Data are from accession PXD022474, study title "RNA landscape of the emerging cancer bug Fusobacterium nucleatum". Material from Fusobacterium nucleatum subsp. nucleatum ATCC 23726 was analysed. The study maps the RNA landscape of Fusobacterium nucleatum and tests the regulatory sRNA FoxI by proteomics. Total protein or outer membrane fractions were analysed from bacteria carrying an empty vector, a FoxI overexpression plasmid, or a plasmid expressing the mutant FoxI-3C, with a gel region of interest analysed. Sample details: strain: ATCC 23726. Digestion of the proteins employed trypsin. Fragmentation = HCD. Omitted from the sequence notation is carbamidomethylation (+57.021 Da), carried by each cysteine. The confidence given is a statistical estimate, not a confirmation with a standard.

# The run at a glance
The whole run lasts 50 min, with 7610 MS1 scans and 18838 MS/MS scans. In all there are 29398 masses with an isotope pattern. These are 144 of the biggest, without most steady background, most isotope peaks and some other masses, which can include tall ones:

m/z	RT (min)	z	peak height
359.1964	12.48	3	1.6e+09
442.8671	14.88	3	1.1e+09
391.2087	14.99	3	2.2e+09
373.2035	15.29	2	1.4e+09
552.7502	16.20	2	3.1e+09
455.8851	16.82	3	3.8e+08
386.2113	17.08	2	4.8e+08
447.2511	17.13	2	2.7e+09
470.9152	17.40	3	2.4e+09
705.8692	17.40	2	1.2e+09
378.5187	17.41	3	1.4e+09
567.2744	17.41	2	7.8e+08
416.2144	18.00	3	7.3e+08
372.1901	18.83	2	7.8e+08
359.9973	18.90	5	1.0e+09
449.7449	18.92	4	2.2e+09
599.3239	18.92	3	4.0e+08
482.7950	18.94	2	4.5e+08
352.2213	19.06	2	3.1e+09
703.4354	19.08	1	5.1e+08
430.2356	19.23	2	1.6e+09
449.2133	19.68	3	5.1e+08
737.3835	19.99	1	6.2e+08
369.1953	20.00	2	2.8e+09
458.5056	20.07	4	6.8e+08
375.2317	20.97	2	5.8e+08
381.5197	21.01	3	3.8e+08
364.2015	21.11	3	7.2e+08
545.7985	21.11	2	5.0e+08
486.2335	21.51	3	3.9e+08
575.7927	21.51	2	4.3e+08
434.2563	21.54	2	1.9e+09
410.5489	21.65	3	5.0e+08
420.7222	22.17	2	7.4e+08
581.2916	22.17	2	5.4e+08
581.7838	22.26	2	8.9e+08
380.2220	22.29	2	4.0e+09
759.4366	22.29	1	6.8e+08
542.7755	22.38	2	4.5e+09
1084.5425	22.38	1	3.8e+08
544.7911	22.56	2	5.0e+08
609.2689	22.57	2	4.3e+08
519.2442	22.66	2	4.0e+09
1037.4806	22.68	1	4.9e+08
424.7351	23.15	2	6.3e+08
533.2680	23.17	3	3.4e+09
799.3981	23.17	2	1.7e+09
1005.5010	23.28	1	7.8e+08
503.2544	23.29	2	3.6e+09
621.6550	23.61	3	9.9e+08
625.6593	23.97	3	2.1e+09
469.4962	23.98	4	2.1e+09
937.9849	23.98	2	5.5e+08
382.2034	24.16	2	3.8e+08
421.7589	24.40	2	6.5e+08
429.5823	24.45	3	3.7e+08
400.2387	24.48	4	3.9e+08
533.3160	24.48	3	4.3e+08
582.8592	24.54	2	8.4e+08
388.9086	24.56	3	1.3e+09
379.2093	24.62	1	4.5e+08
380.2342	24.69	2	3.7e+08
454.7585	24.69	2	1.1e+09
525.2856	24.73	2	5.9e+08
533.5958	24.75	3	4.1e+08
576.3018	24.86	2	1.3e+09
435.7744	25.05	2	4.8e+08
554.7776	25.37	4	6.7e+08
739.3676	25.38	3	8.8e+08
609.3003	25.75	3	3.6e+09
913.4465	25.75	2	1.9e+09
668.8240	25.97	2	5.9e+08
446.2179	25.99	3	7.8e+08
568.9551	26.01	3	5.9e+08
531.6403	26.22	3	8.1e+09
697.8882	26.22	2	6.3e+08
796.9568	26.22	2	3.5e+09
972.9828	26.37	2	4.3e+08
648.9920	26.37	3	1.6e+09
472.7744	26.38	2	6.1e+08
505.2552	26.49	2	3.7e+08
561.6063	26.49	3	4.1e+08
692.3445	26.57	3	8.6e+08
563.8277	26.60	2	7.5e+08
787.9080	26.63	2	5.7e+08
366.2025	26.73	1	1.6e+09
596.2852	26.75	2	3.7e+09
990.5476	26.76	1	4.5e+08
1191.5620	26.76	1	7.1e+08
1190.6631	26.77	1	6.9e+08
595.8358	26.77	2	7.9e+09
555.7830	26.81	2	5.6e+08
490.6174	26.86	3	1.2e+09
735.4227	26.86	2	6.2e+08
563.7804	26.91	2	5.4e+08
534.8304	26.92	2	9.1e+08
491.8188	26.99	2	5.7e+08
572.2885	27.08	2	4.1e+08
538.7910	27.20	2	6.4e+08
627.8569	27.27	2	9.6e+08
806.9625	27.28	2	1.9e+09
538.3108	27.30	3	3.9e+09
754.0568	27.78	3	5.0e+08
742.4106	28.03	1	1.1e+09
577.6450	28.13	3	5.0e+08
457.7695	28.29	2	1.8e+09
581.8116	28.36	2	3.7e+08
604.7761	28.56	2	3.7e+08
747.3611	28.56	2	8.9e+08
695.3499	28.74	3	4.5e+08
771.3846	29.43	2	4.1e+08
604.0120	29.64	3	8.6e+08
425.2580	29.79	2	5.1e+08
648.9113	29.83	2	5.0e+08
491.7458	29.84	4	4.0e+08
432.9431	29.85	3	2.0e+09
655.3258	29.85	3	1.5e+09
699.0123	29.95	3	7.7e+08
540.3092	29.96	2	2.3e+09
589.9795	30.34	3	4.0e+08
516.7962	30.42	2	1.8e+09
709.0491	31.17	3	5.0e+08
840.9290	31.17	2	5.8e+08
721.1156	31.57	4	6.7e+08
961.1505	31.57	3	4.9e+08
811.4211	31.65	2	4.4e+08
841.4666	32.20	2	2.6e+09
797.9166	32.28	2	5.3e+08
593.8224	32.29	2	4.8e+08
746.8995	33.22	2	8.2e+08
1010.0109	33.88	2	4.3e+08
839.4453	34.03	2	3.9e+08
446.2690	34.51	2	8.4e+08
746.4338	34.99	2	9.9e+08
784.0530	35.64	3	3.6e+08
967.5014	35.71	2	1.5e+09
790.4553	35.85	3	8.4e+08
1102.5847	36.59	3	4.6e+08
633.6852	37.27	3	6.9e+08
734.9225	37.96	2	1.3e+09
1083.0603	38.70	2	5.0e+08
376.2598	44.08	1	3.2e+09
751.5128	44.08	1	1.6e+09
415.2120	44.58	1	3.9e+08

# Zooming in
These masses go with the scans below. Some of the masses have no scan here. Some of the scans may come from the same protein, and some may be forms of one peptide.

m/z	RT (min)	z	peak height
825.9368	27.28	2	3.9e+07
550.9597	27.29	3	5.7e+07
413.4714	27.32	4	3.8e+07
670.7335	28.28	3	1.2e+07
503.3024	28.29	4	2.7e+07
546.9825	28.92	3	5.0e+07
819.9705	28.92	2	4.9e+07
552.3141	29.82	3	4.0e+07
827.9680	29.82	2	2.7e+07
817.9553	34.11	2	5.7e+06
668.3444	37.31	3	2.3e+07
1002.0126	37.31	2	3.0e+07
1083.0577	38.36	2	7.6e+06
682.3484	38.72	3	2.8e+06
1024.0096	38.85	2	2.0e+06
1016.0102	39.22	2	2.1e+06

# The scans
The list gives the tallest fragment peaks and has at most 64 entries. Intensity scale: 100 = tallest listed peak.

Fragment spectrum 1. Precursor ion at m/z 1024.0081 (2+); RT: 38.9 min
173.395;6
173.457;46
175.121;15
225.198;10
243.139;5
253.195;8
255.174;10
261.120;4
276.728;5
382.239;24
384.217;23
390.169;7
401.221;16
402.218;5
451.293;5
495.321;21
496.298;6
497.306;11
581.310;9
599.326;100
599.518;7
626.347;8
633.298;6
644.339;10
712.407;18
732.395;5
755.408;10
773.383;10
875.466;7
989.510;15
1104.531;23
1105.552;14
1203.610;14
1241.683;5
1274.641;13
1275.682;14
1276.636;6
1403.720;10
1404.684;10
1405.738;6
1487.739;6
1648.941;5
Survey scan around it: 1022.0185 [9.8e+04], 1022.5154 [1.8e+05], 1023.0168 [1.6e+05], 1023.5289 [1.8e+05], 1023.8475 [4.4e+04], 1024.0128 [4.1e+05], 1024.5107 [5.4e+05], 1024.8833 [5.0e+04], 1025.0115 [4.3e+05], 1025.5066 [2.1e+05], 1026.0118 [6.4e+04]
Labelled peaks: 175.121 is y1 +R | 401.221 is y3 +PE | 599.326 is y5 +PT | 712.407 is y6 +I | 875.466 is y7 +Y | 989.510 is y8 +N | 1104.531 is y9 +D | 1203.610 is y10 +V | 1274.641 is y11 +A | 1403.720 is y12 +E | 255.174 is b2 +(+27.99)-IL | 384.217 is b3 +E | 497.306 is b4 +L | 644.339 is b5 +M(+15.99) | 773.383 is b6 +E | 581.310 is y5-H2O
Best match: (+27.99)-ILELM(+15.99)EAVDNYIPTPER
Match confidence: fairly confident, 90%
Other contenders: -
Protein: Elongation factor Tu (tuf, Q8R603)

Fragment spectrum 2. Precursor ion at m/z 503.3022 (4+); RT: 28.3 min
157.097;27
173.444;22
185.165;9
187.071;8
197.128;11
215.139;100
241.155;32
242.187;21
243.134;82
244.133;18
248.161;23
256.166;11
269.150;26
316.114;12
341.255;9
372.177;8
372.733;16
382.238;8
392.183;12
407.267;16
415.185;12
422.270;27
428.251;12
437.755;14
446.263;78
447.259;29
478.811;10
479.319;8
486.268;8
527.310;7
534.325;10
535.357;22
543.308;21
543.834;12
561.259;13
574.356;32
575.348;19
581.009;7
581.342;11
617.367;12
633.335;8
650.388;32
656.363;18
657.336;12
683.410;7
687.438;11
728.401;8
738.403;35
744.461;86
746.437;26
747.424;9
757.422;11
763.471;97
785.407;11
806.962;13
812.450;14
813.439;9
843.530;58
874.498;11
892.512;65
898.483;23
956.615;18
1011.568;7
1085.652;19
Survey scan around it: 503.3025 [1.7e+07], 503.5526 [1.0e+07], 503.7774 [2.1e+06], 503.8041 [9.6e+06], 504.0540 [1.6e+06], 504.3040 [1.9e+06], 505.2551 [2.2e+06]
Labelled peaks: 248.161 is y2 +TK | 446.263 is y4 +PT | 574.356 is y5 +K | 687.438 is y6 +I | 744.461 is y7 +G | 372.733 is y7++ | 843.530 is y8 +V | 422.270 is y8++ | 956.615 is y9 +I | 478.811 is y9++ | 1085.652 is y10 +E | 757.422 is y14++ | 806.962 is y15++ +V | 581.009 is y16+++ +K | 157.097 is b2 +GV | 683.410 is b7 | 812.450 is b8 +E | 428.251 is y4-H2O | 534.325 is y10-H2O++ | 242.187 is a3 | 316.114 is internal GEE | 341.255 is internal VIK | 372.177 is internal EEI | 415.185 is internal VGEE | 581.342 is y16+++ isotope
Best match: GVIKVGEEIEIVGIKPTTK
Match confidence: confident, 99%
Other contenders: -
Protein: Elongation factor Tu (tuf, Q8R603)

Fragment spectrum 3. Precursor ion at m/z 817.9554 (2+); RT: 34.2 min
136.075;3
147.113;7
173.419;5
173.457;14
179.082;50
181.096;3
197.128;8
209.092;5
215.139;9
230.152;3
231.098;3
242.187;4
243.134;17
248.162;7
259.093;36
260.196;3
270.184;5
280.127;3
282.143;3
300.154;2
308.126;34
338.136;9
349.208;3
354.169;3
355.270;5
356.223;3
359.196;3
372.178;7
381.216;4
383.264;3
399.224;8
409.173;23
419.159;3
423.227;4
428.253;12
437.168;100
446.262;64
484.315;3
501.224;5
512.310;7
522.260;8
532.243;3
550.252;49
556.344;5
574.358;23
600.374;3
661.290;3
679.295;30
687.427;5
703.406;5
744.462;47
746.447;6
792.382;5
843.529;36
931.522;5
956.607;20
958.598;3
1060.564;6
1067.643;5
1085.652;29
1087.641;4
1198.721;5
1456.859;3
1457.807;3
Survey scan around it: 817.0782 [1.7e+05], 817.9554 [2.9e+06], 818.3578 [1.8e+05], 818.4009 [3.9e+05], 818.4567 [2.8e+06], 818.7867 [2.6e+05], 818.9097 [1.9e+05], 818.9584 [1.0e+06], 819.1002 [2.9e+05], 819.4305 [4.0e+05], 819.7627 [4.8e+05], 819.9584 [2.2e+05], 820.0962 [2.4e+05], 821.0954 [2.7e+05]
Compared with scan 2, the neutral mass is about 375.28 Da lighter. Recurring here: scan 2's y2, y4, y5, y6, y7, y8, y9 and y10. Shifted by that mass: scan 2's b7 to 308.126 (b3 here), b8 to 437.168 (b4 here).
Labelled peaks: 147.113 is y1 +K | 248.162 is y2 +T | 349.208 is y3 +T | 446.262 is y4 +P | 574.358 is y5 +K | 687.427 is y6 +I | 744.462 is y7 +G | 843.529 is y8 +V | 956.607 is y9 +I | 1085.652 is y10 +E | 1198.721 is y11 +I | 308.126 is b3 +VGE(+21.98) | 437.168 is b4 +E | 550.252 is b5 +I | 679.295 is b6 +E | 792.382 is b7 +I | 230.152 is y2-H2O | 428.253 is y4-H2O | 556.344 is y5-H2O | 1067.643 is y10-H2O | 419.159 is b4-H2O | 532.243 is b5-H2O | 661.290 is b6-H2O | 280.127 is a3 | 409.173 is a4 | 215.139 is internal EI-CO | 242.187 is internal IK | 243.134 is internal EI | 270.184 is internal IVG | 282.143 is internal PTT-H2O | 300.154 is internal PTT | 354.169 is internal EIE-H2O | 372.178 is internal EIE | 383.264 is internal IVGI | 399.224 is internal EIVG
Best match: VGEEIEIVGIKPTTK + a sodium ion in place of a proton (+21.982 Da) (site open)
Match confidence: fairly confident, 90%
Other contenders: -
Protein: Elongation factor Tu (tuf, Q8R603)

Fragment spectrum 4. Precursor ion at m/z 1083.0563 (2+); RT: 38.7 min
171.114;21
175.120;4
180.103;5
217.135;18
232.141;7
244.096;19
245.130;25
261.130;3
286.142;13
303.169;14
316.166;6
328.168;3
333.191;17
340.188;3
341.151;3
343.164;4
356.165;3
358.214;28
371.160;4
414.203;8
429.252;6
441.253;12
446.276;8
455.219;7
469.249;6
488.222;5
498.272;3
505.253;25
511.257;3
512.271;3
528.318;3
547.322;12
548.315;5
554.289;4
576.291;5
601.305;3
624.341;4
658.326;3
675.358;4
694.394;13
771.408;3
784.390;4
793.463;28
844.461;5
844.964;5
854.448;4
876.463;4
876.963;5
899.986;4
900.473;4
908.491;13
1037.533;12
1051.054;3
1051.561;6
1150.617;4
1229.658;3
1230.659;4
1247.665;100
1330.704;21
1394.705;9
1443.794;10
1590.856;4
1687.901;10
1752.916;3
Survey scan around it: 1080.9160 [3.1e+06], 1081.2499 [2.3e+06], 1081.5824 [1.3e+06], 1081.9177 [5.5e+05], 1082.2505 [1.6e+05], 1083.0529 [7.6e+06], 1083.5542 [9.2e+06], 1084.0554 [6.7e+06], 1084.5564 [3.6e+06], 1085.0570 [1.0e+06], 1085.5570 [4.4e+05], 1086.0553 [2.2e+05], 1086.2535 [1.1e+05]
Labelled peaks: 175.120 is y1 +R | 232.141 is y2 +G | 333.191 is y3 +T | 446.276 is y4 +I | 547.322 is y5 +T | 694.394 is y6 +F | 793.463 is y7 +V | 908.491 is y8 +D | 1037.533 is y9 +E | 1150.617 is y10 +I | 1247.665 is y11 +P | 624.341 is y11++ | 1394.705 is y12 +M(+15.99) | 876.463 is y15++ +PFL | 171.114 is b2 +AV | 286.142 is b3 +D | 414.203 is b4 +Q | 511.257 is b5 +P | 658.326 is b6 +F | 771.408 is b7 +L | 316.166 is y3-NH3 | 429.252 is y4-NH3 | 1229.658 is y11-H2O | 1230.659 is y11-NH3 | 1330.704 is y12-CH4SO | 1443.794 is y13-CH4SO | 1590.856 is y14-CH4SO | 844.461 is y15-CH4SO++ | 854.448 is b8-CH4SO | 1051.054 is p-CH4SO++ | 217.135 is internal PF-CO | 244.096 is internal DQ | 245.130 is internal PF | 261.130 is internal LM(+15.99) | 340.188 is internal PIE | 341.151 is internal DQP | 343.164 is internal VDQ | 358.214 is internal PFL | 455.219 is internal PIED | 505.253 is internal PFLM(+15.99) | 554.289 is internal PIEDV | 844.964 is y15-CH4SO++ isotope | 876.963 is y15++ isotope | 1051.561 is p-CH4SO++ isotope
Best match: AVDQPFLM(+15.99)PIEDVFTITGR
Match confidence: confident, 99%
Other contenders: -
Protein: Elongation factor Tu (tuf, Q8R603)

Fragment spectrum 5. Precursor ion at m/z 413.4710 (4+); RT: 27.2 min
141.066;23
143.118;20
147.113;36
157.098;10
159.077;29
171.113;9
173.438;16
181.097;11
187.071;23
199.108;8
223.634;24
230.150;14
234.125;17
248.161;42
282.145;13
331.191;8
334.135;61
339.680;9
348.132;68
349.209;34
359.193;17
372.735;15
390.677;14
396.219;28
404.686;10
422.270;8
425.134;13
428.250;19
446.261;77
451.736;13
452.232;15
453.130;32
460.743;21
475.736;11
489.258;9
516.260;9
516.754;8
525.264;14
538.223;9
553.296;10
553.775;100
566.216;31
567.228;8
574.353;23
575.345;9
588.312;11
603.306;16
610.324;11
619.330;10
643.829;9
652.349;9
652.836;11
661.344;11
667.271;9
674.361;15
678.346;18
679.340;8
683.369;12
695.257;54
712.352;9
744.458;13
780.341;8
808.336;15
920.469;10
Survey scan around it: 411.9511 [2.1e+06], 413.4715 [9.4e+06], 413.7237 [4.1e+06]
Labelled peaks: none
Best match: no peptide assigned

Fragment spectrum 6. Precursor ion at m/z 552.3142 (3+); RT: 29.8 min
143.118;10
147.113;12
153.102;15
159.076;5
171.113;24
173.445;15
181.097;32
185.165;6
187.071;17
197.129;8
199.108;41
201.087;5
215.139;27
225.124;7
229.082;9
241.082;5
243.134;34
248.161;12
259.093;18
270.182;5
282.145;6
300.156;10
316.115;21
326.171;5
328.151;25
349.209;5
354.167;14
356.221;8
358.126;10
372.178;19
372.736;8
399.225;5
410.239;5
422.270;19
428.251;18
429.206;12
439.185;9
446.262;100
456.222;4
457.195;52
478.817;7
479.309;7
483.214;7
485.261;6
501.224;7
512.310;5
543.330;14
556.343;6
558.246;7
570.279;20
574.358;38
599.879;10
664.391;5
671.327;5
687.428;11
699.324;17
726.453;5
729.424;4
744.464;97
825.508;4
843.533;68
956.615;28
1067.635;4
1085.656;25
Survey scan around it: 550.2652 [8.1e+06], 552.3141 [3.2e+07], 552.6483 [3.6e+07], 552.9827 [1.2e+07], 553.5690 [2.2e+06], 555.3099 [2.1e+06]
Relative to scan 3, this peptide measures about 20.02 Da heavier. The peaks in common include that scan's y2, y3, y4, y5, y7, y8, y9 and y10. Shifted by that mass: that scan's b3 to 328.151, b4 to 457.195, b5 to 570.279, b6 to 699.324.
Labelled peaks: 147.113 is y1 +K | 248.161 is y2 +T | 349.209 is y3 +T | 446.262 is y4 +P | 574.358 is y5 +K | 744.464 is y7 +GI | 372.736 is y7++ | 843.533 is y8 +V | 422.270 is y8++ | 956.615 is y9 +I | 478.817 is y9++ | 1085.656 is y10 +E | 543.330 is y10++ | 599.879 is y11++ +I | 664.391 is y12++ +E | 199.108 is b2 +(+42.01)-VG | 328.151 is b3 +E | 457.195 is b4 +E | 570.279 is b5 +I | 699.324 is b6 +E | 428.251 is y4-H2O | 556.343 is y5-H2O | 726.453 is y7-H2O | 1067.635 is y10-H2O | 181.097 is b2-H2O | 439.185 is b4-H2O | 171.113 is a2 | 300.156 is a3 | 671.327 is a6 | 159.076 is internal GE-CO | 187.071 is internal GE | 215.139 is internal EI-CO | 225.124 is internal EI-H2O | 241.082 is internal EE-H2O | 243.134 is internal EI | 259.093 is internal EE | 270.182 is internal IVG | 316.115 is internal GEE | 354.167 is internal EEI-H2O | 356.221 is internal IEI | 372.178 is internal EEI | 399.225 is internal EIVG | 485.261 is internal EIEI | 501.224 is internal EEIE
Best match: (+42.01)-VGEEIEIVGIKPTTK
Match confidence: fairly confident, 90%
Other contenders: -
Protein: Elongation factor Tu (tuf, Q8R603)

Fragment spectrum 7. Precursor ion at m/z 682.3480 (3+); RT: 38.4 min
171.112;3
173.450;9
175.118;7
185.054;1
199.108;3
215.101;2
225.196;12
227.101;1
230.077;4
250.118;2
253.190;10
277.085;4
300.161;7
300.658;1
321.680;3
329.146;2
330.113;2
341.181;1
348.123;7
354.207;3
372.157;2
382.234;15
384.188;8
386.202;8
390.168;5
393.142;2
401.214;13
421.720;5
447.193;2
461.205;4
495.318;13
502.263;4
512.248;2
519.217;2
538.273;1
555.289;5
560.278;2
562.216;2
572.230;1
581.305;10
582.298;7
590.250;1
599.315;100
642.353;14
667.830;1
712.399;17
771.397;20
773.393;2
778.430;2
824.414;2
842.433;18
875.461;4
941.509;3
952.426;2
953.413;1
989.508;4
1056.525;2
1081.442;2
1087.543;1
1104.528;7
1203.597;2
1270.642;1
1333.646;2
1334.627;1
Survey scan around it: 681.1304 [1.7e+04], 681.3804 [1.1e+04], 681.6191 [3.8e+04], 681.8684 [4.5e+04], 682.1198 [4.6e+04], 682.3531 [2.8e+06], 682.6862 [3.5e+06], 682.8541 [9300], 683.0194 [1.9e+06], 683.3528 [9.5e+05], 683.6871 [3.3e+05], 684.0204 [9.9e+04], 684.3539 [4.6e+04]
Compared with scan 1, this peptide measures about 1.98 Da lighter. Shared peaks include that scan's y1, y3, y5, y6, y7, y8, y9 and y10. Shifted by that mass: scan 1's b2 to 253.190, b3 to 382.234, b4 to 495.318, b5 to 642.353, b6 to 771.397.
Labelled peaks: 175.118 is y1 +R | 401.214 is y3 +PE | 502.263 is y4 +T | 599.315 is y5 +P | 300.161 is y5++ | 712.399 is y6 +I | 875.461 is y7 +Y | 989.508 is y8 +N | 1104.528 is y9 +D | 1203.597 is y10 +V | 253.190 is b2 +(+26.02)-IL | 382.234 is b3 +E | 495.318 is b4 +L | 642.353 is b5 +M(+15.99) | 771.397 is b6 +E | 842.433 is b7 +A | 941.509 is b8 +V | 1056.525 is b9 +D | 1333.646 is b11 +NY | 384.188 is y3-NH3 | 581.305 is y5-H2O | 778.430 is b7-CH4SO | 225.196 is a2 | 171.112 is internal AV | 199.108 is internal PT | 215.101 is internal VD | 227.101 is internal PE | 230.077 is internal DN | 277.085 is internal M(+15.99)E | 329.146 is internal VDN | 330.113 is internal M(+15.99)EA-H2O | 348.123 is internal M(+15.99)EA | 372.157 is internal ELM(+15.99)-H2O | 390.168 is internal ELM(+15.99) | 393.142 is internal DNY | 447.193 is internal M(+15.99)EAV | 461.205 is internal LM(+15.99)EA
Best match: (+26.02)-ILELM(+15.99)EAVDNYIPTPER
Match confidence: fairly confident, 90%
Other contenders: -
Protein: Elongation factor Tu (tuf, Q8R603)

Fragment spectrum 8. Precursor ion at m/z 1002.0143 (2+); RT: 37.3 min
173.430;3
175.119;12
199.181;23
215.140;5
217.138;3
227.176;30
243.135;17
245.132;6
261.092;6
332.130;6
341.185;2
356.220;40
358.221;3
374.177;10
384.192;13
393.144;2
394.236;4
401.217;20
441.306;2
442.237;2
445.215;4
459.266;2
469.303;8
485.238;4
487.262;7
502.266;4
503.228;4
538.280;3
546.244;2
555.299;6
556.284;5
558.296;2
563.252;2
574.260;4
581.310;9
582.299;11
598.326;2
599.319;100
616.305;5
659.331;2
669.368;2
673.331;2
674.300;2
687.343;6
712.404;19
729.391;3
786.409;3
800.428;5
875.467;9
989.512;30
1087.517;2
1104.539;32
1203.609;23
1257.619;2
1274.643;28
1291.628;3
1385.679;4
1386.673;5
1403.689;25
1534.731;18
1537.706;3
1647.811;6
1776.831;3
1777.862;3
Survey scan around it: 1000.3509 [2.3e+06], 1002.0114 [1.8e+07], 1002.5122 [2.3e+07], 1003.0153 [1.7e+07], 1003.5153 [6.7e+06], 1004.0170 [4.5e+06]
Relative to scan 7, this peptide measures about 42.01 Da lighter. Shared peaks include scan 7's y3, y4, y5, y6, y7, y8, y9 and y10. Moved by the same mass: scan 7's b6 to 729.391, b7 to 800.428, b11 to 1291.628.
Labelled peaks: 175.119 is y1 +R | 401.217 is y3 +PE | 502.266 is y4 +T | 599.319 is y5 +P | 712.404 is y6 +I | 875.467 is y7 +Y | 989.512 is y8 +N | 1104.539 is y9 +D | 1203.609 is y10 +V | 1274.643 is y11 +A | 1403.689 is y12 +E | 1534.731 is y13 +M | 1647.811 is y14 +L | 227.176 is b2 +IL | 356.220 is b3 +E | 469.303 is b4 +L | 729.391 is b6 +ME | 800.428 is b7 +A | 1291.628 is b11 | 384.192 is y3-NH3 | 485.238 is y4-NH3 | 581.310 is y5-H2O | 1087.517 is y9-NH3 | 1257.619 is y11-NH3 | 1385.679 is y12-H2O | 1386.673 is y12-NH3 | 199.181 is a2 | 215.140 is internal LE-CO | 217.138 is internal LM-CO | 243.135 is internal LE | 245.132 is internal LM | 261.092 is internal ME | 332.130 is internal MEA | 374.177 is internal ELM | 393.144 is internal DNY | 445.215 is internal LMEA | 487.262 is internal LELM
Best match: ILELMEAVDNYIPTPER
Match confidence: confident, 99%
Other contenders: -
Protein: Elongation factor Tu (tuf, Q8R603)

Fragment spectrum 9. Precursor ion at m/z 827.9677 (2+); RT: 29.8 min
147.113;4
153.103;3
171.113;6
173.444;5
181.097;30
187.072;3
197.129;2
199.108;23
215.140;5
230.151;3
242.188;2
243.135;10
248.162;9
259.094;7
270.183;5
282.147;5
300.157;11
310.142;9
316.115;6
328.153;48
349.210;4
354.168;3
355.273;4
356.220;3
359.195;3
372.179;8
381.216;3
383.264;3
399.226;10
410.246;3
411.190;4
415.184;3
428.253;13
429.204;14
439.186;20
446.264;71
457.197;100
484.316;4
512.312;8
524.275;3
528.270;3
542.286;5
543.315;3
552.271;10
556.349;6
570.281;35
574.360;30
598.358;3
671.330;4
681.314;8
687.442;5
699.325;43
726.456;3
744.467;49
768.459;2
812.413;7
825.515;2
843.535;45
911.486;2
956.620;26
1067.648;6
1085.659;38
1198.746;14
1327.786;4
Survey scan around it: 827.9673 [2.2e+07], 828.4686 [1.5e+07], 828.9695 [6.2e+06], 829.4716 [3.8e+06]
Same neutral mass as scan 6, at another charge and at about the same time. Shared peaks include that scan's y2, y3, y4, y5, y7, y8, y9 and y10.
Labelled peaks: 147.113 is y1 +K | 248.162 is y2 +T | 349.210 is y3 +T | 446.264 is y4 +P | 574.360 is y5 +K | 687.442 is y6 +I | 744.467 is y7 +G | 843.535 is y8 +V | 956.620 is y9 +I | 1085.659 is y10 +E | 1198.746 is y11 +I | 1327.786 is y12 +E | 199.108 is b2 +(+42.01)-VG | 328.153 is b3 +E | 457.197 is b4 +E | 570.281 is b5 +I | 699.325 is b6 +E | 812.413 is b7 +I | 911.486 is b8 +V | 230.151 is y2-H2O | 428.253 is y4-H2O | 556.349 is y5-H2O | 726.456 is y7-H2O | 1067.648 is y10-H2O | 181.097 is b2-H2O | 310.142 is b3-H2O | 439.186 is b4-H2O | 552.271 is b5-H2O | 681.314 is b6-H2O | 171.113 is a2 | 300.157 is a3 | 542.286 is a5 | 671.330 is a6 | 187.072 is internal GE | 215.140 is internal EI-CO | 242.188 is internal IK | 243.135 is internal EI | 259.094 is internal EE | 270.183 is internal IVG | 316.115 is internal GEE | 354.168 is internal EEI-H2O | 356.220 is internal IEI | 372.179 is internal EEI | 383.264 is internal IVGI | 399.226 is internal EIVG
Best match: (+42.01)-VGEEIEIVGIKPTTK
Match confidence: fairly confident, 90%
Other contenders: -
Protein: Elongation factor Tu (tuf, Q8R603)

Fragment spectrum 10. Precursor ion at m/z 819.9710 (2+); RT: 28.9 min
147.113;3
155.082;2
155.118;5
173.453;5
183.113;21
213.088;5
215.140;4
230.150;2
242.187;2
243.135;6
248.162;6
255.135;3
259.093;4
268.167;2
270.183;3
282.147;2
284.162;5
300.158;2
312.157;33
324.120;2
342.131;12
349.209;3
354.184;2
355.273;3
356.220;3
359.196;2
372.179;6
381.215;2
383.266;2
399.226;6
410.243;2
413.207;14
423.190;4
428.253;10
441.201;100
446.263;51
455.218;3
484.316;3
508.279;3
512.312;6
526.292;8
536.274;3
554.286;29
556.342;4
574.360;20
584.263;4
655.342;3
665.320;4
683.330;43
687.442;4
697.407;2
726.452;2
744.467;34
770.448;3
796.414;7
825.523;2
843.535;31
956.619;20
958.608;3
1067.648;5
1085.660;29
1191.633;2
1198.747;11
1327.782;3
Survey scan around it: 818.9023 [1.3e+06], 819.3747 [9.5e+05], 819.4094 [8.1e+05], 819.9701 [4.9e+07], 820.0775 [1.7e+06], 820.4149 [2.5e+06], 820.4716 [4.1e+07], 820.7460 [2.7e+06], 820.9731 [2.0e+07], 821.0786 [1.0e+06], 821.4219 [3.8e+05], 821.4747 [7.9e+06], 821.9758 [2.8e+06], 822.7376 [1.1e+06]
Compared with scan 3, the neutral mass is about 4.03 Da heavier. Shared peaks include scan 3's y4, y5, y6, y7, y8, y9, y10 and y11. Moved by the same mass: that scan's b3 to 312.157, b4 to 441.201, b5 to 554.286, b6 to 683.330, b7 to 796.414.
Labelled peaks: 147.113 is y1 +K | 248.162 is y2 +T | 349.209 is y3 +T | 446.263 is y4 +P | 574.360 is y5 +K | 687.442 is y6 +I | 744.467 is y7 +G | 843.535 is y8 +V | 956.619 is y9 +I | 1085.660 is y10 +E | 1198.747 is y11 +I | 1327.782 is y12 +E | 183.113 is b2 +(+26.02)-VG | 312.157 is b3 +E | 441.201 is b4 +E | 554.286 is b5 +I | 683.330 is b6 +E | 796.414 is b7 +I | 230.150 is y2-H2O | 428.253 is y4-H2O | 726.452 is y7-H2O | 825.523 is y8-H2O | 1067.648 is y10-H2O | 423.190 is b4-H2O | 536.274 is b5-H2O | 665.320 is b6-H2O | 155.118 is a2 | 284.162 is a3 | 413.207 is a4 | 526.292 is a5 | 215.140 is internal EI-CO | 242.187 is internal IK | 243.135 is internal EI | 259.093 is internal EE | 270.183 is internal IVG | 282.147 is internal PTT-H2O | 300.158 is internal PTT | 356.220 is internal IEI | 372.179 is internal EEI | 383.266 is internal IVGI | 399.226 is internal EIVG
Best match: (+26.02)-VGEEIEIVGIKPTTK
Match confidence: fairly confident, 90%
Other contenders: -
Protein: Elongation factor Tu (tuf, Q8R603)

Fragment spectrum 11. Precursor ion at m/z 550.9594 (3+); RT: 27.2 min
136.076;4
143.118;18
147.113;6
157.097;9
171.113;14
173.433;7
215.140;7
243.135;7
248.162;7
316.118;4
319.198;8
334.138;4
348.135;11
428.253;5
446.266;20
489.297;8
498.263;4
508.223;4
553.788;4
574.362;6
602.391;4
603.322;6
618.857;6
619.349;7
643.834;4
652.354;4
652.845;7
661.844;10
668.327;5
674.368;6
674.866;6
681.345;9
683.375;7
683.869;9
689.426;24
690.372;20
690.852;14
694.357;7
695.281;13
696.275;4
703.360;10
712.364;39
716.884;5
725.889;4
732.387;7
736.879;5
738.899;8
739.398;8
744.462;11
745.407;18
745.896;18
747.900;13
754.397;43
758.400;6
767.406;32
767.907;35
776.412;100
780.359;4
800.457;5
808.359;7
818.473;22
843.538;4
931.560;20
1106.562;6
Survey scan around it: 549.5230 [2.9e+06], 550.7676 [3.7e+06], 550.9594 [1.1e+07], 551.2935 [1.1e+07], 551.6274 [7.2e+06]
Relative to scan 6, this peptide measures about 4.06 Da lighter. The peaks in common include that scan's y1, y2, y4, y5, y7 and y8.
Labelled peaks: 147.113 is y1 +K | 248.162 is y2 +T | 446.266 is y4 +PT | 574.362 is y5 +K | 744.462 is y7 +GI | 843.538 is y8 +V | 618.857 is y11++ +IE(+37.95)I | 683.375 is y12++ +E | 747.900 is y13++ +E | 776.412 is y14++ +G | 157.097 is b2 +VG | 808.359 is b7 | 603.322 is b11++ | 428.253 is y4-H2O | 1106.562 is y10-NH3 | 553.788 is y10-NH3++ | 674.368 is y12-H2O++ | 674.866 is y12-NH3++ | 738.899 is y13-H2O++ | 739.398 is y13-NH3++ | 767.406 is y14-H2O++ | 767.907 is y14-NH3++ | 316.118 is internal GEE
Best match: VGEEIEIVGIKPTTK with a calcium ion in place of two protons (+37.947 Da) (unlocalised)
Match confidence: fairly confident, 90%
Other contenders: -
Protein: Elongation factor Tu (tuf, Q8R603)

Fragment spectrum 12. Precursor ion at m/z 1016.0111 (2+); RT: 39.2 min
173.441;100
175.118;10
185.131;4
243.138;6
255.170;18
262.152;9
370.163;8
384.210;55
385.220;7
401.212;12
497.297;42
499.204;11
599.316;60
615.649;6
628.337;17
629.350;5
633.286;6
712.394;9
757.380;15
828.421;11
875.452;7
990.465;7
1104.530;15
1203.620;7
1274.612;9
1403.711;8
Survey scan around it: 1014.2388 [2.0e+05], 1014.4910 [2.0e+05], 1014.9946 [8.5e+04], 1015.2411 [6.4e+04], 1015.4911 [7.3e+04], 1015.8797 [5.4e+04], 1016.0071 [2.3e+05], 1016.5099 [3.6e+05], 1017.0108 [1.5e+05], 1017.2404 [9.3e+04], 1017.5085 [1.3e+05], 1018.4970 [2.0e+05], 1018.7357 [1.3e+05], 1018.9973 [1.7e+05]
Compared with scan 1, the neutral mass is about 15.99 Da lighter. Shared peaks include scan 1's b4, y1, y3, y5, y6, y7, y9 and y10. Shifted by that mass: scan 1's b5 to 628.337, b6 to 757.380.
Labelled peaks: 175.118 is y1 +R | 401.212 is y3 +PE | 599.316 is y5 +PT | 712.394 is y6 +I | 875.452 is y7 +Y | 1104.530 is y9 +DN | 1203.620 is y10 +V | 255.170 is b2 +(+27.99)-IL | 384.210 is b3 +E | 497.297 is b4 +L | 628.337 is b5 +M | 757.380 is b6 +E | 828.421 is b7 +A
Best match: (+27.99)-ILELMEAVDNYIPTPER
Match confidence: fairly confident, 90%
Other contenders: -
Protein: Elongation factor Tu (tuf, Q8R603)

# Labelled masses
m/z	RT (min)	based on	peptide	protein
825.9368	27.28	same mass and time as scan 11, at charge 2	VGEEIEIVGIKPTTK, carrying a calcium ion in place of two protons (+37.947 Da) at an undetermined site	tuf
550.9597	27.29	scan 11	VGEEIEIVGIKPTTK plus a calcium ion in place of two protons (+37.947 Da), site not determined	tuf
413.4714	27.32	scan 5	unknown	-
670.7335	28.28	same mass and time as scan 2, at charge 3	GVIKVGEEIEIVGIKPTTK	tuf
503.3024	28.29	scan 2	GVIKVGEEIEIVGIKPTTK	tuf
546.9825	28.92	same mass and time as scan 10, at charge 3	(+26.02)-VGEEIEIVGIKPTTK	tuf
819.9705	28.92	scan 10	(+26.02)-VGEEIEIVGIKPTTK	tuf
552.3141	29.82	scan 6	(+42.01)-VGEEIEIVGIKPTTK	tuf
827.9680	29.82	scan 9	(+42.01)-VGEEIEIVGIKPTTK	tuf
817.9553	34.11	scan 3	VGEEIEIVGIKPTTK, carrying a sodium ion in place of a proton (+21.982 Da) at an undetermined site	tuf
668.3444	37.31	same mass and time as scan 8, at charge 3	ILELMEAVDNYIPTPER	tuf
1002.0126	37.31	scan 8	ILELMEAVDNYIPTPER	tuf
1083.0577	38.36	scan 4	AVDQPFLM(+15.99)PIEDVFTITGR	tuf
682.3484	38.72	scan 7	(+26.02)-ILELM(+15.99)EAVDNYIPTPER	tuf
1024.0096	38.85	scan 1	(+27.99)-ILELM(+15.99)EAVDNYIPTPER	tuf
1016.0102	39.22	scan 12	(+27.99)-ILELMEAVDNYIPTPER	tuf

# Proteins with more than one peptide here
- Scans 1, 2, 3, 4, 6, 7, 8, 9, 10, 11 and 12: 4 peptides of Elongation factor Tu (tuf, Q8R603). These scans cover residues 189-224 and 235-253 of its 394 residues.